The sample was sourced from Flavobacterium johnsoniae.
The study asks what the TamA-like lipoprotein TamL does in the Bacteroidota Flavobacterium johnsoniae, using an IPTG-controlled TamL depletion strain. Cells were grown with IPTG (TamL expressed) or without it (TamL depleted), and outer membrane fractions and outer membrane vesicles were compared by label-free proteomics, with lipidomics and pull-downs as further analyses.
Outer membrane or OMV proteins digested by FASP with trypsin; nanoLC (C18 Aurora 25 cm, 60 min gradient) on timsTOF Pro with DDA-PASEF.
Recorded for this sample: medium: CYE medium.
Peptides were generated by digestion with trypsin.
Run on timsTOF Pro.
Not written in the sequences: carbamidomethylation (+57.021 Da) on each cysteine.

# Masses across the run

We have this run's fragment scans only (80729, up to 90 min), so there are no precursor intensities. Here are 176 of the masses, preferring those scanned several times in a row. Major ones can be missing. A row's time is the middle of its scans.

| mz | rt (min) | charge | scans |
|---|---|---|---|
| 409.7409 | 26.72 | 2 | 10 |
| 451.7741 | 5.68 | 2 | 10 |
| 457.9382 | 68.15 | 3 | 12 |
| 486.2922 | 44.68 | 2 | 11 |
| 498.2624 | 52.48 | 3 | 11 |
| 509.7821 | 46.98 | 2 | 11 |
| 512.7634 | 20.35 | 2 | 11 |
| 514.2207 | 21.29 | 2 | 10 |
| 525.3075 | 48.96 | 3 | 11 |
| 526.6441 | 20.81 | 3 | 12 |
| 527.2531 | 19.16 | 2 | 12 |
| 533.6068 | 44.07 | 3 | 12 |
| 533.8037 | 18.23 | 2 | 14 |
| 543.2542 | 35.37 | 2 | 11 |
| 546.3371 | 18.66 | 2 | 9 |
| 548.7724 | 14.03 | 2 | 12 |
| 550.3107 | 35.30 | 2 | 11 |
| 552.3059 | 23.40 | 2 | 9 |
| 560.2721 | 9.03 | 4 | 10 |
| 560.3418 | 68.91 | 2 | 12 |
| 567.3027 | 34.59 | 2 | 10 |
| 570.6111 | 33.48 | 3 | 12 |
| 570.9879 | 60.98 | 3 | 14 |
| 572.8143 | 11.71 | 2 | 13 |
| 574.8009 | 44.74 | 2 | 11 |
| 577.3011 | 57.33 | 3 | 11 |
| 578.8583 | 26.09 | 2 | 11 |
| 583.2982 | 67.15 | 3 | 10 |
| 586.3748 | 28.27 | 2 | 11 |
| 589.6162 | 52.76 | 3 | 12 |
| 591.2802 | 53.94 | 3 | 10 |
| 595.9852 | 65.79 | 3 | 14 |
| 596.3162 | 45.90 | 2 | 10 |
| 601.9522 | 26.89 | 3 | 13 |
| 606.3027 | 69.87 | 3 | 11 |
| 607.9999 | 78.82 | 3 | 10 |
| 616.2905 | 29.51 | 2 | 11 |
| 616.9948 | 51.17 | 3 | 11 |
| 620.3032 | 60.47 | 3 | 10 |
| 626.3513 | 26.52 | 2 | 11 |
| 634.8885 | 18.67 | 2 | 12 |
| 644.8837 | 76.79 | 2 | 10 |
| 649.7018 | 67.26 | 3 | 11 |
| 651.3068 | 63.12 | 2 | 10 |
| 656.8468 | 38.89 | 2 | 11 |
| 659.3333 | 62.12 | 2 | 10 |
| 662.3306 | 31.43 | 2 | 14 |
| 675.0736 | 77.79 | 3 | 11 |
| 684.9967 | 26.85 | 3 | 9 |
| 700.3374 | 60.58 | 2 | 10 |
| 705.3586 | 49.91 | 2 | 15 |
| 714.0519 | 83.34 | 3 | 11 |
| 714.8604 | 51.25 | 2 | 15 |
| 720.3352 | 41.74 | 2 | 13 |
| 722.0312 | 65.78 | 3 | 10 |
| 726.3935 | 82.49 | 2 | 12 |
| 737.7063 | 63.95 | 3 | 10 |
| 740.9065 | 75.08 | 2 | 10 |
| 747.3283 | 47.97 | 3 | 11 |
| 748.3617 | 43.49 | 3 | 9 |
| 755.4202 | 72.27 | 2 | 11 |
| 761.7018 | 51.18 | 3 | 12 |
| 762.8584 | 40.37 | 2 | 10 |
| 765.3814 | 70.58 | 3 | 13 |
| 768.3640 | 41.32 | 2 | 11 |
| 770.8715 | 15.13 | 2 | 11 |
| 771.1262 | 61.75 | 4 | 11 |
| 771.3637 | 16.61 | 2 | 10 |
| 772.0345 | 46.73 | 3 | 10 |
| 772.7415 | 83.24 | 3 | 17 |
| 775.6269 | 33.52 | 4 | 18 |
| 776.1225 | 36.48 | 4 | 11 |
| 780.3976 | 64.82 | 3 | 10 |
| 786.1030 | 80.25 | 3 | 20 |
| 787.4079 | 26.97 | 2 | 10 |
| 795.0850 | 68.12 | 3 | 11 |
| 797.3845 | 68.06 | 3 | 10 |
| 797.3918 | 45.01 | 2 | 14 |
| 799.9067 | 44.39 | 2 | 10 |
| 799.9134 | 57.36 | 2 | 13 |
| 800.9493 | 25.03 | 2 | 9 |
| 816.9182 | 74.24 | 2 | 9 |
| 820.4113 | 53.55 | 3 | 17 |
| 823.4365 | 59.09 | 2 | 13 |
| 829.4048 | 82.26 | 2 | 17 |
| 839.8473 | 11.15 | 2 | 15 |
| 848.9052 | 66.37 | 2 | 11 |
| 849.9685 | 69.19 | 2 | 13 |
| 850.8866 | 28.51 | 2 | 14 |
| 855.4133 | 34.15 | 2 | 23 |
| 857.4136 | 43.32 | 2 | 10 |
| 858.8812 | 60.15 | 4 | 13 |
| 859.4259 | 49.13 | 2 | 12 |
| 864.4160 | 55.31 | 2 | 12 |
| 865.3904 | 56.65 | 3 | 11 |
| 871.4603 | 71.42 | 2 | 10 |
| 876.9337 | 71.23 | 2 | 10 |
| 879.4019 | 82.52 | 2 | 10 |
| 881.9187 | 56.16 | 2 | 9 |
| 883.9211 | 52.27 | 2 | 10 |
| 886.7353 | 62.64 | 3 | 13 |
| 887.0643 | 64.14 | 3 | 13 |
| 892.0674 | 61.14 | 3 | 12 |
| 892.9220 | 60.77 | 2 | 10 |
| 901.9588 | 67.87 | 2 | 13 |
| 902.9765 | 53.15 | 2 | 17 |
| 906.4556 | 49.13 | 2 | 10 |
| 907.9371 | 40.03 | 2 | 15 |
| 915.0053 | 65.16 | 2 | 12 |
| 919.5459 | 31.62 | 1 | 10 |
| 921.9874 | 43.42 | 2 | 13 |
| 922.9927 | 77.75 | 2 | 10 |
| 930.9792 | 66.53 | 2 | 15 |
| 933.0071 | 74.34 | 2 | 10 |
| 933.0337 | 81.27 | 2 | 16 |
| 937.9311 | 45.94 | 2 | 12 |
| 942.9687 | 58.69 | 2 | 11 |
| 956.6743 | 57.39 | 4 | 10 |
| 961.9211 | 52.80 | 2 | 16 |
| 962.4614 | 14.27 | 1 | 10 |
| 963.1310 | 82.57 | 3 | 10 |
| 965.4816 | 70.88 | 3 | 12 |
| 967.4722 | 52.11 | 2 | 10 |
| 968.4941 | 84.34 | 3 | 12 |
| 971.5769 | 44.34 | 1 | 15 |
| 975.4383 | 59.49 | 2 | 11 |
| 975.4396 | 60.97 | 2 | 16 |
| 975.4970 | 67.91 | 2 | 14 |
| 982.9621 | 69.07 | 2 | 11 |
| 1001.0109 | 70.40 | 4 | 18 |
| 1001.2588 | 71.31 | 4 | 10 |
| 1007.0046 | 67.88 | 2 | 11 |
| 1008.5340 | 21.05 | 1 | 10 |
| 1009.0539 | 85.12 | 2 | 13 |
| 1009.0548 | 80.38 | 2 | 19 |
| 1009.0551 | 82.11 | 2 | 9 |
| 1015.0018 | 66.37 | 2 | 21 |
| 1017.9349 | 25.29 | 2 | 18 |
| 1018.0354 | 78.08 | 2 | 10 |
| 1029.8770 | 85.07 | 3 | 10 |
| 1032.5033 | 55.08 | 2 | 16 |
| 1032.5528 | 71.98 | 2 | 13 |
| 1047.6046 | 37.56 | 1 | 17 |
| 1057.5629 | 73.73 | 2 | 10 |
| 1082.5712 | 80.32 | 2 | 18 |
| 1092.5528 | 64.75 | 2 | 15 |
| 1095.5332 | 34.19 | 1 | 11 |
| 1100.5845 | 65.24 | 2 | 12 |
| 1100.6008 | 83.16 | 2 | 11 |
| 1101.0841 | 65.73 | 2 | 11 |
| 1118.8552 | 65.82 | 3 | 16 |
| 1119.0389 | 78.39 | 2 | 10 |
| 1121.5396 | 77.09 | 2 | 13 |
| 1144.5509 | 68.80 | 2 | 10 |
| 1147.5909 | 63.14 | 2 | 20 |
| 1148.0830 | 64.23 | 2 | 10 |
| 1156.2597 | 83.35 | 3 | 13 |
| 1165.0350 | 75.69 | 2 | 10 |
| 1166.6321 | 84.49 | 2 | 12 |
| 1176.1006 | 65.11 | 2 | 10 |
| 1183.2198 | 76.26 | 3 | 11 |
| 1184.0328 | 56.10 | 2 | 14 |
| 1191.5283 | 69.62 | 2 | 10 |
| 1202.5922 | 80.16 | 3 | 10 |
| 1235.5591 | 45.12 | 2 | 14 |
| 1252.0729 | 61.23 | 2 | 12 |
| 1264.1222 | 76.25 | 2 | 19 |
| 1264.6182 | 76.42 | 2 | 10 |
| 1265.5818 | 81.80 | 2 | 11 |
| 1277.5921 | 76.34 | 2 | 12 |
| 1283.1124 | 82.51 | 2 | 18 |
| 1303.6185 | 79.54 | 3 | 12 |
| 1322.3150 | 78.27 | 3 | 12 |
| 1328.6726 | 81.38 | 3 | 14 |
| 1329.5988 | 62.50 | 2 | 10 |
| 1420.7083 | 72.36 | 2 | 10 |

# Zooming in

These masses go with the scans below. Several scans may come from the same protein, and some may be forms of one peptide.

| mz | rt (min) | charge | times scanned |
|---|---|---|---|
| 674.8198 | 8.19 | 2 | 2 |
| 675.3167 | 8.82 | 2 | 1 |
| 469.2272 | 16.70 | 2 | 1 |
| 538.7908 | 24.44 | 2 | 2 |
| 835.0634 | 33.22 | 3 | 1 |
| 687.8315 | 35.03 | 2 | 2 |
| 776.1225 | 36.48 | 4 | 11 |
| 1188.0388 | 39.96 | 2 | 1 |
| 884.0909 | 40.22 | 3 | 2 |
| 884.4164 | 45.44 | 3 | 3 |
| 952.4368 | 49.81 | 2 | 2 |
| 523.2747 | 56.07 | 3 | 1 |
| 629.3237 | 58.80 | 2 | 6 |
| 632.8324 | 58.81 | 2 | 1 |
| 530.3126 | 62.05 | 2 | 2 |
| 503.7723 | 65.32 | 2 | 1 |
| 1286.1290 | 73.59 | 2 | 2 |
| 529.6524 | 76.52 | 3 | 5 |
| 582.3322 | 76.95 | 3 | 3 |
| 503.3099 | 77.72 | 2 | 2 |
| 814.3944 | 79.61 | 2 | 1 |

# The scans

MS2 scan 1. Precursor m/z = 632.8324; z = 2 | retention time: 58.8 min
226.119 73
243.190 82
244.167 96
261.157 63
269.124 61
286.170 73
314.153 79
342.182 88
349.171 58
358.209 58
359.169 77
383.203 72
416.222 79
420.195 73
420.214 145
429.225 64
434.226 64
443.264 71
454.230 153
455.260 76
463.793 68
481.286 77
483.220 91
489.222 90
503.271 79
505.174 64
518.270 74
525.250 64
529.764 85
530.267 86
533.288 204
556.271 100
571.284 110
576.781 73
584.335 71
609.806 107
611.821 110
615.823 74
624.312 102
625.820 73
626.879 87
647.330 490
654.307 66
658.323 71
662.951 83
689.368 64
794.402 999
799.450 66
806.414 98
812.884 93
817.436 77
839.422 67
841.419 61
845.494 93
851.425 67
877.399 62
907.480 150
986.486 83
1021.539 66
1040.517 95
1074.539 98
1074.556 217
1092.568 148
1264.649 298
Top hit: ATANLFNLDASK (secure, 99%)
Explained peaks:
226.119 b3-H2O
420.214 y4
454.230 b5-NH3
533.288 y5
624.312 parent-NH3++
647.330 y6
794.402 y7
907.480 y8
1021.539 y9
1074.556 y10-H2O
1092.568 y10
1264.649 parent

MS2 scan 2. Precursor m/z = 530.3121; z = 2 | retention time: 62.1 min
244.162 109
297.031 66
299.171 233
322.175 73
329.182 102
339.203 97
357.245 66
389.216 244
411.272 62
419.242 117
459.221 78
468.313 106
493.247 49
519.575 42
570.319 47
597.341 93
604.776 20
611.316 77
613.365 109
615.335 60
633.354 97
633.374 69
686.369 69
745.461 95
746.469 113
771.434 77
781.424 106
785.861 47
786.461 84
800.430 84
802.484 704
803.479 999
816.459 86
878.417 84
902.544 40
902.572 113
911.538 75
Top hit: ASVGLQFIPK (probable, 90%)
Explained peaks:
244.162 y2
299.171 internal-GLQ
357.245 y3
389.216 internal-LQF
745.461 y6
802.484 y7
816.459 b8

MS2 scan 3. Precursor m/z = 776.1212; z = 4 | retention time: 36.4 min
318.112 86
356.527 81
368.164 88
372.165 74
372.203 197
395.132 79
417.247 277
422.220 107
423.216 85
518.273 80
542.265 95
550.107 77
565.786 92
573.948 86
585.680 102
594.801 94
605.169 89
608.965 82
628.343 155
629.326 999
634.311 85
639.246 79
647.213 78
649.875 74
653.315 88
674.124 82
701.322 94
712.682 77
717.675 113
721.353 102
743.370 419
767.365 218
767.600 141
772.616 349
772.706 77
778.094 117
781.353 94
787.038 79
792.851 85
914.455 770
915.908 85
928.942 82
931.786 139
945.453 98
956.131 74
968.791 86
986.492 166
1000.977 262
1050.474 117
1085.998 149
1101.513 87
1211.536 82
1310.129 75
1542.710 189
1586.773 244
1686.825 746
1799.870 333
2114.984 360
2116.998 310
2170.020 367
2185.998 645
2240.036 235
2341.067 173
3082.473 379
Top hit: unassigned

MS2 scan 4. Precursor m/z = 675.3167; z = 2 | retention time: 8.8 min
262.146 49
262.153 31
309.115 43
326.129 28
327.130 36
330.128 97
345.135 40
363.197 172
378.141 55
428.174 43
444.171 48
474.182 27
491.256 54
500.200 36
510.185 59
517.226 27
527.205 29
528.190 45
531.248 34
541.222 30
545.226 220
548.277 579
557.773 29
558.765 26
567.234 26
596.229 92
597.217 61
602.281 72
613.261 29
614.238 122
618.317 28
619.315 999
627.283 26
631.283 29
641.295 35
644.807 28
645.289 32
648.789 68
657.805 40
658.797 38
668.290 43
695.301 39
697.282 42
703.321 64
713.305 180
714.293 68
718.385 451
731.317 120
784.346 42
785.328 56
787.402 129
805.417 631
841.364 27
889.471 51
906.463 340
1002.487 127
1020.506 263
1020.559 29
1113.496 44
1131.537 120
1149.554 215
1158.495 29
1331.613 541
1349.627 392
Top hit: AEENTSVAGQTSR (secure, 99%)
Explained peaks:
262.153 y2
330.128 b3
363.197 y3
444.171 b4
474.182 internal-EENT
491.256 y4
517.226 a5
527.205 b5-H2O
528.190 b5-NH3
531.248 y5-NH3
545.226 b5
548.277 y5
602.281 y6-NH3
614.238 b6-H2O
619.315 y6
631.283 y12-NH3++
703.321 a7
713.305 b7-H2O
714.293 b7-NH3
718.385 y7
731.317 b7
784.346 b8-H2O
785.328 b8-NH3
787.402 y8-H2O
805.417 y8
841.364 b9-H2O
906.463 y9
1002.487 y10-H2O
1020.506 y10
1131.537 y11-H2O
1149.554 y11
1158.495 b12-NH3
1349.627 parent

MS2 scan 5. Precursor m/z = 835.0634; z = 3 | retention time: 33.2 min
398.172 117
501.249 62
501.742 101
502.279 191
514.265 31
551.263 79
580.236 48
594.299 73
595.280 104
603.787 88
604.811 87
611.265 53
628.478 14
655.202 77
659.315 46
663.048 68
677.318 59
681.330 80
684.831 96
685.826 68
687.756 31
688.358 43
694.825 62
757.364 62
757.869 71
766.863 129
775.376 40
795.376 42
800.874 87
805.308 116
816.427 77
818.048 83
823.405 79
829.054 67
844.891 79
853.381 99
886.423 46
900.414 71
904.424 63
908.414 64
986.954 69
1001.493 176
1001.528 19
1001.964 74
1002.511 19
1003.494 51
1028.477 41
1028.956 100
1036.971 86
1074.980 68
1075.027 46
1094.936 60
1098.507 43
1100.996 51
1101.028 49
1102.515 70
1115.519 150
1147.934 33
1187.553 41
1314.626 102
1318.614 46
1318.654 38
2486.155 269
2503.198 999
Top hit: KQDAANFQSQAQANGQQWAQQR (secure, 99%)
Explained peaks:
501.249 y8++
502.279 y4
514.265 b5
595.280 b11++
659.315 b12++
684.831 y12-NH3++
685.826 b13-H2O++
688.358 y5
694.825 b13++
757.364 y13++
757.869 y13++ iso1
775.376 b7
800.874 y14++
816.427 y6
829.054 parent-H2O+++
886.423 b8-NH3
908.414 b17++
986.954 y17-NH3++
1001.493 y8
1028.477 b19-NH3++
1036.971 b19++
1098.507 y9-NH3
1100.996 b20++
1115.519 y9
1314.626 y11

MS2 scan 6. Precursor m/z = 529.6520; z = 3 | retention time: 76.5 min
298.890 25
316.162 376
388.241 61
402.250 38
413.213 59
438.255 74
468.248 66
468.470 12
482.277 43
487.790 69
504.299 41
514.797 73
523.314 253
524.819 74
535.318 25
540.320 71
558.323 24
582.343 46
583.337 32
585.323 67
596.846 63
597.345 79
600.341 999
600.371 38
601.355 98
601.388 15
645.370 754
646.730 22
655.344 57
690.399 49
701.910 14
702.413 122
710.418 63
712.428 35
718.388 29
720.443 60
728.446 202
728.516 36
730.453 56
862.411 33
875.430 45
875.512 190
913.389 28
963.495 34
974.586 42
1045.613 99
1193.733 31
Top hit: LAIPFAVFKPTGLGR (secure, 99%)
Explained peaks:
316.162 internal-PFA
402.250 y4
438.255 y8++
487.790 y9++
514.797 y10-NH3++
523.314 y10++
582.343 y6-H2O
596.846 y11++
597.345 y11++ iso1
600.341 y6
645.370 y12++
690.399 internal-PFAVFK
701.910 y13++
710.418 y7-H2O
712.428 b7
728.446 y7
875.512 y8
974.586 y9
1045.613 y10

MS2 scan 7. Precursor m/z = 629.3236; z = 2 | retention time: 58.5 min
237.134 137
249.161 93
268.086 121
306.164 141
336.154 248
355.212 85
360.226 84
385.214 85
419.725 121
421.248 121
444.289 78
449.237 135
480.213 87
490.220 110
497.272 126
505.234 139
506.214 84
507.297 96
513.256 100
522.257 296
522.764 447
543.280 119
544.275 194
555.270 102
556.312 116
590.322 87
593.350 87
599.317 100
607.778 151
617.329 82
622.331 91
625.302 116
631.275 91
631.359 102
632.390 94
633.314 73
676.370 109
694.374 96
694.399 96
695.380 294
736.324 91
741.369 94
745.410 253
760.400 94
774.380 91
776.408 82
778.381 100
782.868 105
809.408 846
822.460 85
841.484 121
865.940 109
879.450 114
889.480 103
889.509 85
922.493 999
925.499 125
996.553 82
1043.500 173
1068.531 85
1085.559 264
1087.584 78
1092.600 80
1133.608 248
Top hit: TAYIDTSVLM(+15.99)K (probable, 90%)
Explained peaks:
336.154 b3
449.237 b4
543.280 y9++
676.370 y6-H2O
694.374 y6
745.410 y7-CH4SO
809.408 y7
922.493 y8
1068.531 y9-NH3
1085.559 y9

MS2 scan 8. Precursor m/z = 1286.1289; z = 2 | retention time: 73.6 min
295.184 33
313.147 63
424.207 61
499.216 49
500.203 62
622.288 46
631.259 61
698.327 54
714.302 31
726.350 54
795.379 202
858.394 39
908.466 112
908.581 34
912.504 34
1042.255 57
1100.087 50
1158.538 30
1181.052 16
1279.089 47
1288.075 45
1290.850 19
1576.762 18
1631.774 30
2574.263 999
Top hit: IGPTNENTLSADLSYSIPTSESFK (probable, 90%)
Explained peaks:
313.147 internal-PTN
698.327 y6
726.350 b7
795.379 y7
908.466 y8
1576.762 b15
1631.774 y15

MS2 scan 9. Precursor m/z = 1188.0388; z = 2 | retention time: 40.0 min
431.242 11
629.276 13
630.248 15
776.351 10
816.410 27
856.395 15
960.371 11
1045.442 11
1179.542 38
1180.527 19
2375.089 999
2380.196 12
Top hit: QDAANFQSQAQANGQQWAQQR (uncertain, 60%)
Explained peaks:
431.242 y3
629.276 b6-H2O
630.248 b6-NH3
816.410 y6
856.395 y15-NH3++
1179.542 parent-NH3++
2375.089 parent

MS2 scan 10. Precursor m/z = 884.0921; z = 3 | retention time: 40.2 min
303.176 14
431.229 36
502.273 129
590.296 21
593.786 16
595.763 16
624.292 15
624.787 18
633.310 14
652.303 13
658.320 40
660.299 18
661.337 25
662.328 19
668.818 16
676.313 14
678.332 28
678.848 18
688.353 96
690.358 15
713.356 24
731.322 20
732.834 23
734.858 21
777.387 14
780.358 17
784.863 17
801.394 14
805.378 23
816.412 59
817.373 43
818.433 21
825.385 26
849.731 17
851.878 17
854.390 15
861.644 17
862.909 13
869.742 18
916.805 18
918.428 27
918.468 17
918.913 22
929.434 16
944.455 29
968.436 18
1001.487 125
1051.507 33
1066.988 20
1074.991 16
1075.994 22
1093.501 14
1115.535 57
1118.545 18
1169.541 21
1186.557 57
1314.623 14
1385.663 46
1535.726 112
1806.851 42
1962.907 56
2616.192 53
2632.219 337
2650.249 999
Relative to scan 5, this peptide measures about 147.09 Da heavier. The peaks in common include that scan's y4, y5, y6, y8, y9 and y11. Moved by the same mass, divided by the ion's charge: scan 5's b5 to 661.337 (b6 here), b11++ to 668.818 (b12++ here).
Top hit: FKQDAANFQSQAQANGQQWAQQR (secure, 99%)
Explained peaks:
303.176 y2
431.229 y3
502.273 y4
590.296 b5
593.786 y10++
624.292 b11-H2O++
624.787 b11-NH3++
633.310 b11++
660.299 b12-NH3++
661.337 b6
668.818 b12++
688.353 y5
732.834 b13++
816.412 y6
825.385 b15++
929.434 y16-H2O++
944.455 y7
1001.487 y8
1074.991 b19++
1115.535 y9
1169.541 y10-NH3
1186.557 y10
1314.623 y11
1385.663 y12
1535.726 b14
1962.907 b18
2650.249 parent

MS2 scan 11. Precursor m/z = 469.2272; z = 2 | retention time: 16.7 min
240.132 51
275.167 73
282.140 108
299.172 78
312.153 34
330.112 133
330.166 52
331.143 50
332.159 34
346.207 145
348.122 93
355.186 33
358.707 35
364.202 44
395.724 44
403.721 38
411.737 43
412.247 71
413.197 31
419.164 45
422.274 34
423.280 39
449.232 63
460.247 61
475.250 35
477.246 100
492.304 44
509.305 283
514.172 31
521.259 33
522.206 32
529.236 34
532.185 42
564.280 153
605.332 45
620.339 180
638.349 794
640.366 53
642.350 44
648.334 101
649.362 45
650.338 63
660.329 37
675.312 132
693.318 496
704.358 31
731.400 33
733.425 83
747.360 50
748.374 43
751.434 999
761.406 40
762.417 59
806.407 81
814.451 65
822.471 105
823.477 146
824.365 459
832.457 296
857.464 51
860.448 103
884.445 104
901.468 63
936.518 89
Top hit: LMESMAQK (secure, 99%)
Explained peaks:
275.167 y2
330.112 internal-MES-H2O
331.143 internal-MAQ
346.207 y3
348.122 internal-MES
477.246 y4
564.280 y5
675.312 y6-H2O
693.318 y6
824.365 y7
Likely co-fragmented peptide: NALESFKK (2+), giving b3 299.172, y3 422.274, y4 509.305, y5 638.349, y6 751.434, y7 822.471

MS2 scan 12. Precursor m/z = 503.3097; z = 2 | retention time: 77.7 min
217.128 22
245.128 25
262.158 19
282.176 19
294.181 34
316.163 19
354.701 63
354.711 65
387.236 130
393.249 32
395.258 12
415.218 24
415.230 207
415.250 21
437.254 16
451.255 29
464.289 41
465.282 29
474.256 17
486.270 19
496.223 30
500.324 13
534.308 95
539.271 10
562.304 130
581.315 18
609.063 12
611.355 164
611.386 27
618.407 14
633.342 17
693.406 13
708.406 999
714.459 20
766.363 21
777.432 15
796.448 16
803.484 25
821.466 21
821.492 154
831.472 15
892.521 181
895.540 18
Against scan 6, this peptide measures about 581.33 Da lighter. Moved by the same mass, divided by the ion's charge: that scan's y8 to 294.181 (y2 here), y9 to 393.249 (y3 here), y10 to 464.289 (y4 here), y12++ to 354.711 (y6++ here).
Top hit: LAIPFAVFK (secure, 99%)
Explained peaks:
245.128 internal-PF
294.181 y2
316.163 internal-PFA
354.711 y6++
393.249 y3
415.230 internal-PFAV
464.289 y4
562.304 internal-PFAVF
611.355 y5
708.406 y6
821.492 y7
892.521 y8

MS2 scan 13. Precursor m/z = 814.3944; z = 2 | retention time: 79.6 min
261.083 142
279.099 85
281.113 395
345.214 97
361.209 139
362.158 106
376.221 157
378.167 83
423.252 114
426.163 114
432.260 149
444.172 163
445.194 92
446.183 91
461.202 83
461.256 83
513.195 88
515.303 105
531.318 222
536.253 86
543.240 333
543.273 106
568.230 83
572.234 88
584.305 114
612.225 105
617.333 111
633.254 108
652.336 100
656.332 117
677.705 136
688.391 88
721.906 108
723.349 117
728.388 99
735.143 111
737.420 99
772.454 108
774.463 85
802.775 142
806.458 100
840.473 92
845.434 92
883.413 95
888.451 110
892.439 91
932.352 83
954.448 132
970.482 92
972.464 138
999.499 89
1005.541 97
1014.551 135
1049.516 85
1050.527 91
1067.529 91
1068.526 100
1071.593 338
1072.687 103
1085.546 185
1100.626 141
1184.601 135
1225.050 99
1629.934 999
Top hit: TLSDNNVEVIVYDF (probable, 90%)
Explained peaks:
281.113 y2
376.221 internal-IVY
378.167 internal-VYD
426.163 y3-H2O
444.172 y3
543.240 y4
656.332 y5
954.448 b9-H2O
972.464 b9
1067.529 b10-H2O
1068.526 b10-NH3
1085.546 b10
1184.601 b11

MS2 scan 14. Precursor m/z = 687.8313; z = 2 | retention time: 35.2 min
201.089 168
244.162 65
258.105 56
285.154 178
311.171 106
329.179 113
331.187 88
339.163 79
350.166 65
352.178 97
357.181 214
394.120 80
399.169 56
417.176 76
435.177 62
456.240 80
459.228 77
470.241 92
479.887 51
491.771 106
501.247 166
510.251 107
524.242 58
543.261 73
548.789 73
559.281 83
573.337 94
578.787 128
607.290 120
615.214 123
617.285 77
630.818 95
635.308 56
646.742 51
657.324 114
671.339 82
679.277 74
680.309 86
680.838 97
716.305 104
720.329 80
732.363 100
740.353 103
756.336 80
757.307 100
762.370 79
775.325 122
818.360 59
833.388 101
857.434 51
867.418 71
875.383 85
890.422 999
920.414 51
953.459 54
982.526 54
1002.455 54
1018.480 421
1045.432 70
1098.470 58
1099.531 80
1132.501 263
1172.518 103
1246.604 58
Top hit: EAGVQGFTEPDPK (secure, 99%)
Explained peaks:
201.089 b2
244.162 y2
258.105 b3
285.154 internal-GVQ
329.179 a4
339.163 b4-H2O
357.181 b4
456.240 y4
524.242 b6-H2O
559.281 y10++
578.787 y11-H2O++
833.388 y7
890.422 y8
1018.480 y9
1099.531 y10-H2O

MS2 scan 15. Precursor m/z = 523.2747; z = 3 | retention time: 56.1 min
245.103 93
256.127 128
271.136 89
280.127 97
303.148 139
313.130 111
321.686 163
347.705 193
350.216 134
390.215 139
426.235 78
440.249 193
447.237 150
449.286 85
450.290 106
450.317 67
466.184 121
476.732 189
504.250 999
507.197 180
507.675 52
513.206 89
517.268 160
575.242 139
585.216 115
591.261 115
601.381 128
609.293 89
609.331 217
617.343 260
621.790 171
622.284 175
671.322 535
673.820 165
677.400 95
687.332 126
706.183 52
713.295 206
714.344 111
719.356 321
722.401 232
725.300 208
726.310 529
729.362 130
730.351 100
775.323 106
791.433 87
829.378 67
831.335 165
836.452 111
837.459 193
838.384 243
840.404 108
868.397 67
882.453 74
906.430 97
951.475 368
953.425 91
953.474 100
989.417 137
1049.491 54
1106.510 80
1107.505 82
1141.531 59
Top hit: IIVHVCNDIGGWGK (secure, 99%)
Explained peaks:
390.215 y3
447.237 y4
449.286 internal-IVHV
517.268 parent-H2O+++
617.343 y6
621.790 y11++
671.322 y12++
719.356 y13-NH3++
722.401 b6
836.452 b7
951.475 b8
989.417 y9-NH3

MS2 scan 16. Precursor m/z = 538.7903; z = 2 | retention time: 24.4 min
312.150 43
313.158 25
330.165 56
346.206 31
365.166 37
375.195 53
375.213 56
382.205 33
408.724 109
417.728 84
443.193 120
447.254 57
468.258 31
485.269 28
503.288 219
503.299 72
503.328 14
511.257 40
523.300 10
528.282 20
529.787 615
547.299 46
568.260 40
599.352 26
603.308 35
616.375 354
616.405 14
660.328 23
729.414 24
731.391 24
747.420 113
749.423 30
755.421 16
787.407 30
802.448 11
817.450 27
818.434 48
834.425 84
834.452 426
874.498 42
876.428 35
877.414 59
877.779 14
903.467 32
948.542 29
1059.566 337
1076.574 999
Top hit: ELSMIKAER (secure, 99%)
Explained peaks:
312.150 b3-H2O
330.165 b3
375.195 y3
408.724 y7-H2O++
417.728 y7++
443.193 b4-H2O
503.299 y4
529.787 parent-H2O++
599.352 y5-NH3
616.375 y5
729.414 y6-H2O
747.420 y6
755.421 b7-H2O
834.452 y7
1076.574 parent

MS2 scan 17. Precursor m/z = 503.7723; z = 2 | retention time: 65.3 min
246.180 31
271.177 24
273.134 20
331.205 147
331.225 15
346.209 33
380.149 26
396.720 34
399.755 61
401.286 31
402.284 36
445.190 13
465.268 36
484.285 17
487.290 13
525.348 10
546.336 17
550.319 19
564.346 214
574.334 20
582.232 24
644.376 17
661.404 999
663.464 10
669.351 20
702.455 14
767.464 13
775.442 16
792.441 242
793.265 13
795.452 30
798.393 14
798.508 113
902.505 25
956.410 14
Top hit: DVMPYLIR (secure, 99%)
Explained peaks:
271.177 y2-NH3
331.205 y5++
396.720 y6++
401.286 y3
487.290 internal-PYLI
546.336 y4-H2O
564.346 y4
644.376 y5-NH3
661.404 y5
792.441 y6

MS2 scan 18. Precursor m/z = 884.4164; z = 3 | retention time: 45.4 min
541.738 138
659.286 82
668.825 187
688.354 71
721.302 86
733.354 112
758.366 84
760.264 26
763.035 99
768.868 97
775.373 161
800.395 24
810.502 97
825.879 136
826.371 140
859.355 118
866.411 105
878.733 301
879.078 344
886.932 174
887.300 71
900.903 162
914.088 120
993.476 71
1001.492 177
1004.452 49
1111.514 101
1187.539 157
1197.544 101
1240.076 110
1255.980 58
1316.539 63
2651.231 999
Compared with scan 10, this peptide measures about 0.97 Da heavier. Recurring here: that scan's y5 and y8. Shifted by that mass, divided by the ion's charge: that scan's b15++ to 825.879.
Top hit: FKQDAANFQSQAQAN(+0.98)GQQWAQQR (uncertain, 55%)
Explained peaks:
688.354 y5
775.373 b7
825.879 b15++
1001.492 y8
2651.231 parent

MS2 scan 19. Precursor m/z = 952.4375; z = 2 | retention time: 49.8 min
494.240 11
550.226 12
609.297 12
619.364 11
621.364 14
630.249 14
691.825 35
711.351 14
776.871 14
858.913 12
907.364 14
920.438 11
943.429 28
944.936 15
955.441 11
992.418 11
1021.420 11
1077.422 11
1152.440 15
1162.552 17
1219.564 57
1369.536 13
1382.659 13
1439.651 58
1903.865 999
Top hit: GMYIGYGYDHETTQLR (probable, 90%)
Explained peaks:
691.825 y11++
776.871 y13++
943.429 parent-H2O++
1162.552 y9
1219.564 y10
1369.536 b12-H2O
1382.659 y11
1439.651 y12
1903.865 parent

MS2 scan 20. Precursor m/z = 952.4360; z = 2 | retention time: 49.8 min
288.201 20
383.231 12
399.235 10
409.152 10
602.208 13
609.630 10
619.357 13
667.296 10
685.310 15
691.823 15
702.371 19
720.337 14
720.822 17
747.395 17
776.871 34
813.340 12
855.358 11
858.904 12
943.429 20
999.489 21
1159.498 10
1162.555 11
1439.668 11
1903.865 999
Same precursor as scan 19 and at about the same time. The peaks in common include that scan's y9, y11++, y12 and y13++.
Top hit: GMYIGYGYDHETTQLR (probable, 90%)
Explained peaks:
288.201 y2
399.235 y3-NH3
667.296 b6-H2O
685.310 b6
691.823 y11++
720.337 y12++
747.395 y6
776.871 y13++
943.429 parent-H2O++
999.489 y8
1162.555 y9
1439.668 y12
1903.865 parent

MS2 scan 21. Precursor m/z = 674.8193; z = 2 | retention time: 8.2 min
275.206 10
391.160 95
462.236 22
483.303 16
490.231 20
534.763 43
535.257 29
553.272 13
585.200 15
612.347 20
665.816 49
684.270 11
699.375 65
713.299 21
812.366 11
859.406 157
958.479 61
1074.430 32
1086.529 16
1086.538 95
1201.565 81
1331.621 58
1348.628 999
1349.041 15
Top hit: FDQVCSEAHKK (secure, 99%)
Explained peaks:
275.206 y2
391.160 b3
462.236 a4
483.303 y4
490.231 b4
534.763 y9-H2O++
535.257 y9-NH3++
612.347 y5
665.816 parent-H2O++
699.375 y6
859.406 y7
958.479 y8
1074.430 b9
1086.538 y9
1201.565 y10
1348.628 parent

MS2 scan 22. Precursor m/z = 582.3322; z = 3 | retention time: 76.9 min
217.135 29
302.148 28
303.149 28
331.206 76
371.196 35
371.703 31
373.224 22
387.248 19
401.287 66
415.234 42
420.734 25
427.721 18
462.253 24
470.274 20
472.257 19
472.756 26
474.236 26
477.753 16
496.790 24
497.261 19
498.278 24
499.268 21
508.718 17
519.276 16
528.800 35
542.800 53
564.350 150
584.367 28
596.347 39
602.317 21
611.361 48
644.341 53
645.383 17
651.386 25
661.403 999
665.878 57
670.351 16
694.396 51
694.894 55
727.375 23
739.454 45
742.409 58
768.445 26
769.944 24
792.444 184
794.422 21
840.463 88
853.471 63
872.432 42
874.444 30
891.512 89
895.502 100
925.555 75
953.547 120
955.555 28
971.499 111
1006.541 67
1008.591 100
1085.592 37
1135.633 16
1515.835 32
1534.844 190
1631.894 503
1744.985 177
Against scan 17, the neutral mass is about 738.44 Da heavier. Shared peaks include that scan's y3, y4, y5, y5++ and y6.
Top hit: LPFGPVKDVMPYLIR (secure, 99%)
Explained peaks:
302.148 internal-PFG
331.206 y5++
401.287 y3
415.234 b4
474.236 internal-KDVM
542.800 b10++
564.350 y4
611.361 b6
661.403 y5
665.878 y11++
694.396 y12++
694.894 y12++ iso1
739.454 b7
792.444 y6
891.512 y7
925.555 a9
953.547 b9
1006.541 y8
1534.844 y13
1631.894 y14
1744.985 parent

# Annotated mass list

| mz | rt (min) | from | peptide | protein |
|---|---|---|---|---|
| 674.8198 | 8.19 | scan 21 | FDQVCSEAHKK | L-proline dehydrogenase (A0A1M6TKJ6) |
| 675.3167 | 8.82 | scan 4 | AEENTSVAGQTSR | L-proline dehydrogenase (A0A1M6TKJ6) |
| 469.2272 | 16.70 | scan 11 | LMESMAQK | L-proline dehydrogenase (A0A1M6TKJ6) |
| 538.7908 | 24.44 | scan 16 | ELSMIKAER | L-proline dehydrogenase (A0A1M6TKJ6) |
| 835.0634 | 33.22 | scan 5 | KQDAANFQSQAQANGQQWAQQR | Periplasmic chaperone for outer membrane proteins Skp (A0A1M5RKK8) |
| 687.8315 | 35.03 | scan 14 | EAGVQGFTEPDPK | Aspartate kinase (A5FGQ9) |
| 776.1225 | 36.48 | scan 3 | unknown | - |
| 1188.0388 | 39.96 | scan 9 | QDAANFQSQAQANGQQWAQQR (uncertain) | Periplasmic chaperone for outer membrane proteins Skp (A0A1M5RKK8), if the peptide is right |
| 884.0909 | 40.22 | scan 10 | FKQDAANFQSQAQANGQQWAQQR | Periplasmic chaperone for outer membrane proteins Skp (A0A1M5RKK8) |
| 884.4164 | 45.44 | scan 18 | FKQDAANFQSQAQAN(+0.98)GQQWAQQR (uncertain) | Periplasmic chaperone for outer membrane proteins Skp (A0A1M5RKK8), if the peptide is right |
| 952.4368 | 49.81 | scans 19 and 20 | GMYIGYGYDHETTQLR | Type IX secretion system membrane protein, PorP/SprF family (A0A1M5G651) |
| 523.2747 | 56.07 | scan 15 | IIVHVCNDIGGWGK | O-acetyl-ADP-ribose deacetylase (Regulator of RNase III), contains Macro domain (A0A1M5RZ34) |
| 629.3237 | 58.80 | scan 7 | TAYIDTSVLM(+15.99)K | Periplasmic chaperone for outer membrane proteins Skp (A0A1M5RKK8) |
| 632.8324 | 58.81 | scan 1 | ATANLFNLDASK | Type IX secretion system membrane protein, PorP/SprF family (A0A1M5G651) |
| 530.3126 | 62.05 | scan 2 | ASVGLQFIPK | Aspartate kinase (A5FGQ9) |
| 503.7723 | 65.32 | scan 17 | DVMPYLIR | L-proline dehydrogenase (A0A1M6TKJ6) |
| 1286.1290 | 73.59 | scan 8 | IGPTNENTLSADLSYSIPTSESFK | Type IX secretion system membrane protein, PorP/SprF family (A0A1M5G651) |
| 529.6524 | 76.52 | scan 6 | LAIPFAVFKPTGLGR | L-proline dehydrogenase (A0A1M6TKJ6) |
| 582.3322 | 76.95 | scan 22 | LPFGPVKDVMPYLIR | L-proline dehydrogenase (A0A1M6TKJ6) |
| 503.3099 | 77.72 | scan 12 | LAIPFAVFK | L-proline dehydrogenase (A0A1M6TKJ6) |
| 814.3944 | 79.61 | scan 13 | TLSDNNVEVIVYDF | O-acetyl-ADP-ribose deacetylase (Regulator of RNase III), contains Macro domain (A0A1M5RZ34) |

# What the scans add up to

- Scans 1, 8, 19 and 20: 3 peptides of Type IX secretion system membrane protein, PorP/SprF family (SAMN05444388_101268, A0A1M5G651). These scans cover residues 88-111, 118-129 and 260-275 of its 303 residues.
- Scans 2 and 14: 2 peptides of Aspartate kinase (Fjoh_2575, A5FGQ9). These scans cover residues 659-671 and 754-763 of its 815 residues.
- Scans 4, 6, 11, 12, 16, 17, 21 and 22: 8 peptides of L-proline dehydrogenase (SAMN05444388_11539, A0A1M6TKJ6). These scans cover residues 121-135, 163-173, 303-310, 346-360 and 362-383 of its 389 residues.
- Scans 5, 7 and 10: 3 peptides of Periplasmic chaperone for outer membrane proteins Skp (SAMN05444388_108179, A0A1M5RKK8). These scans cover residues 28-38 and 68-90 of its 192 residues. Scans 9 and 18 may belong here too.
- Scans 13 and 15: 2 peptides of O-acetyl-ADP-ribose deacetylase (Regulator of RNase III), contains Macro domain (SAMN05444388_10963, A0A1M5RZ34). These scans cover residues 21-34 and 143-156 of its 156 residues.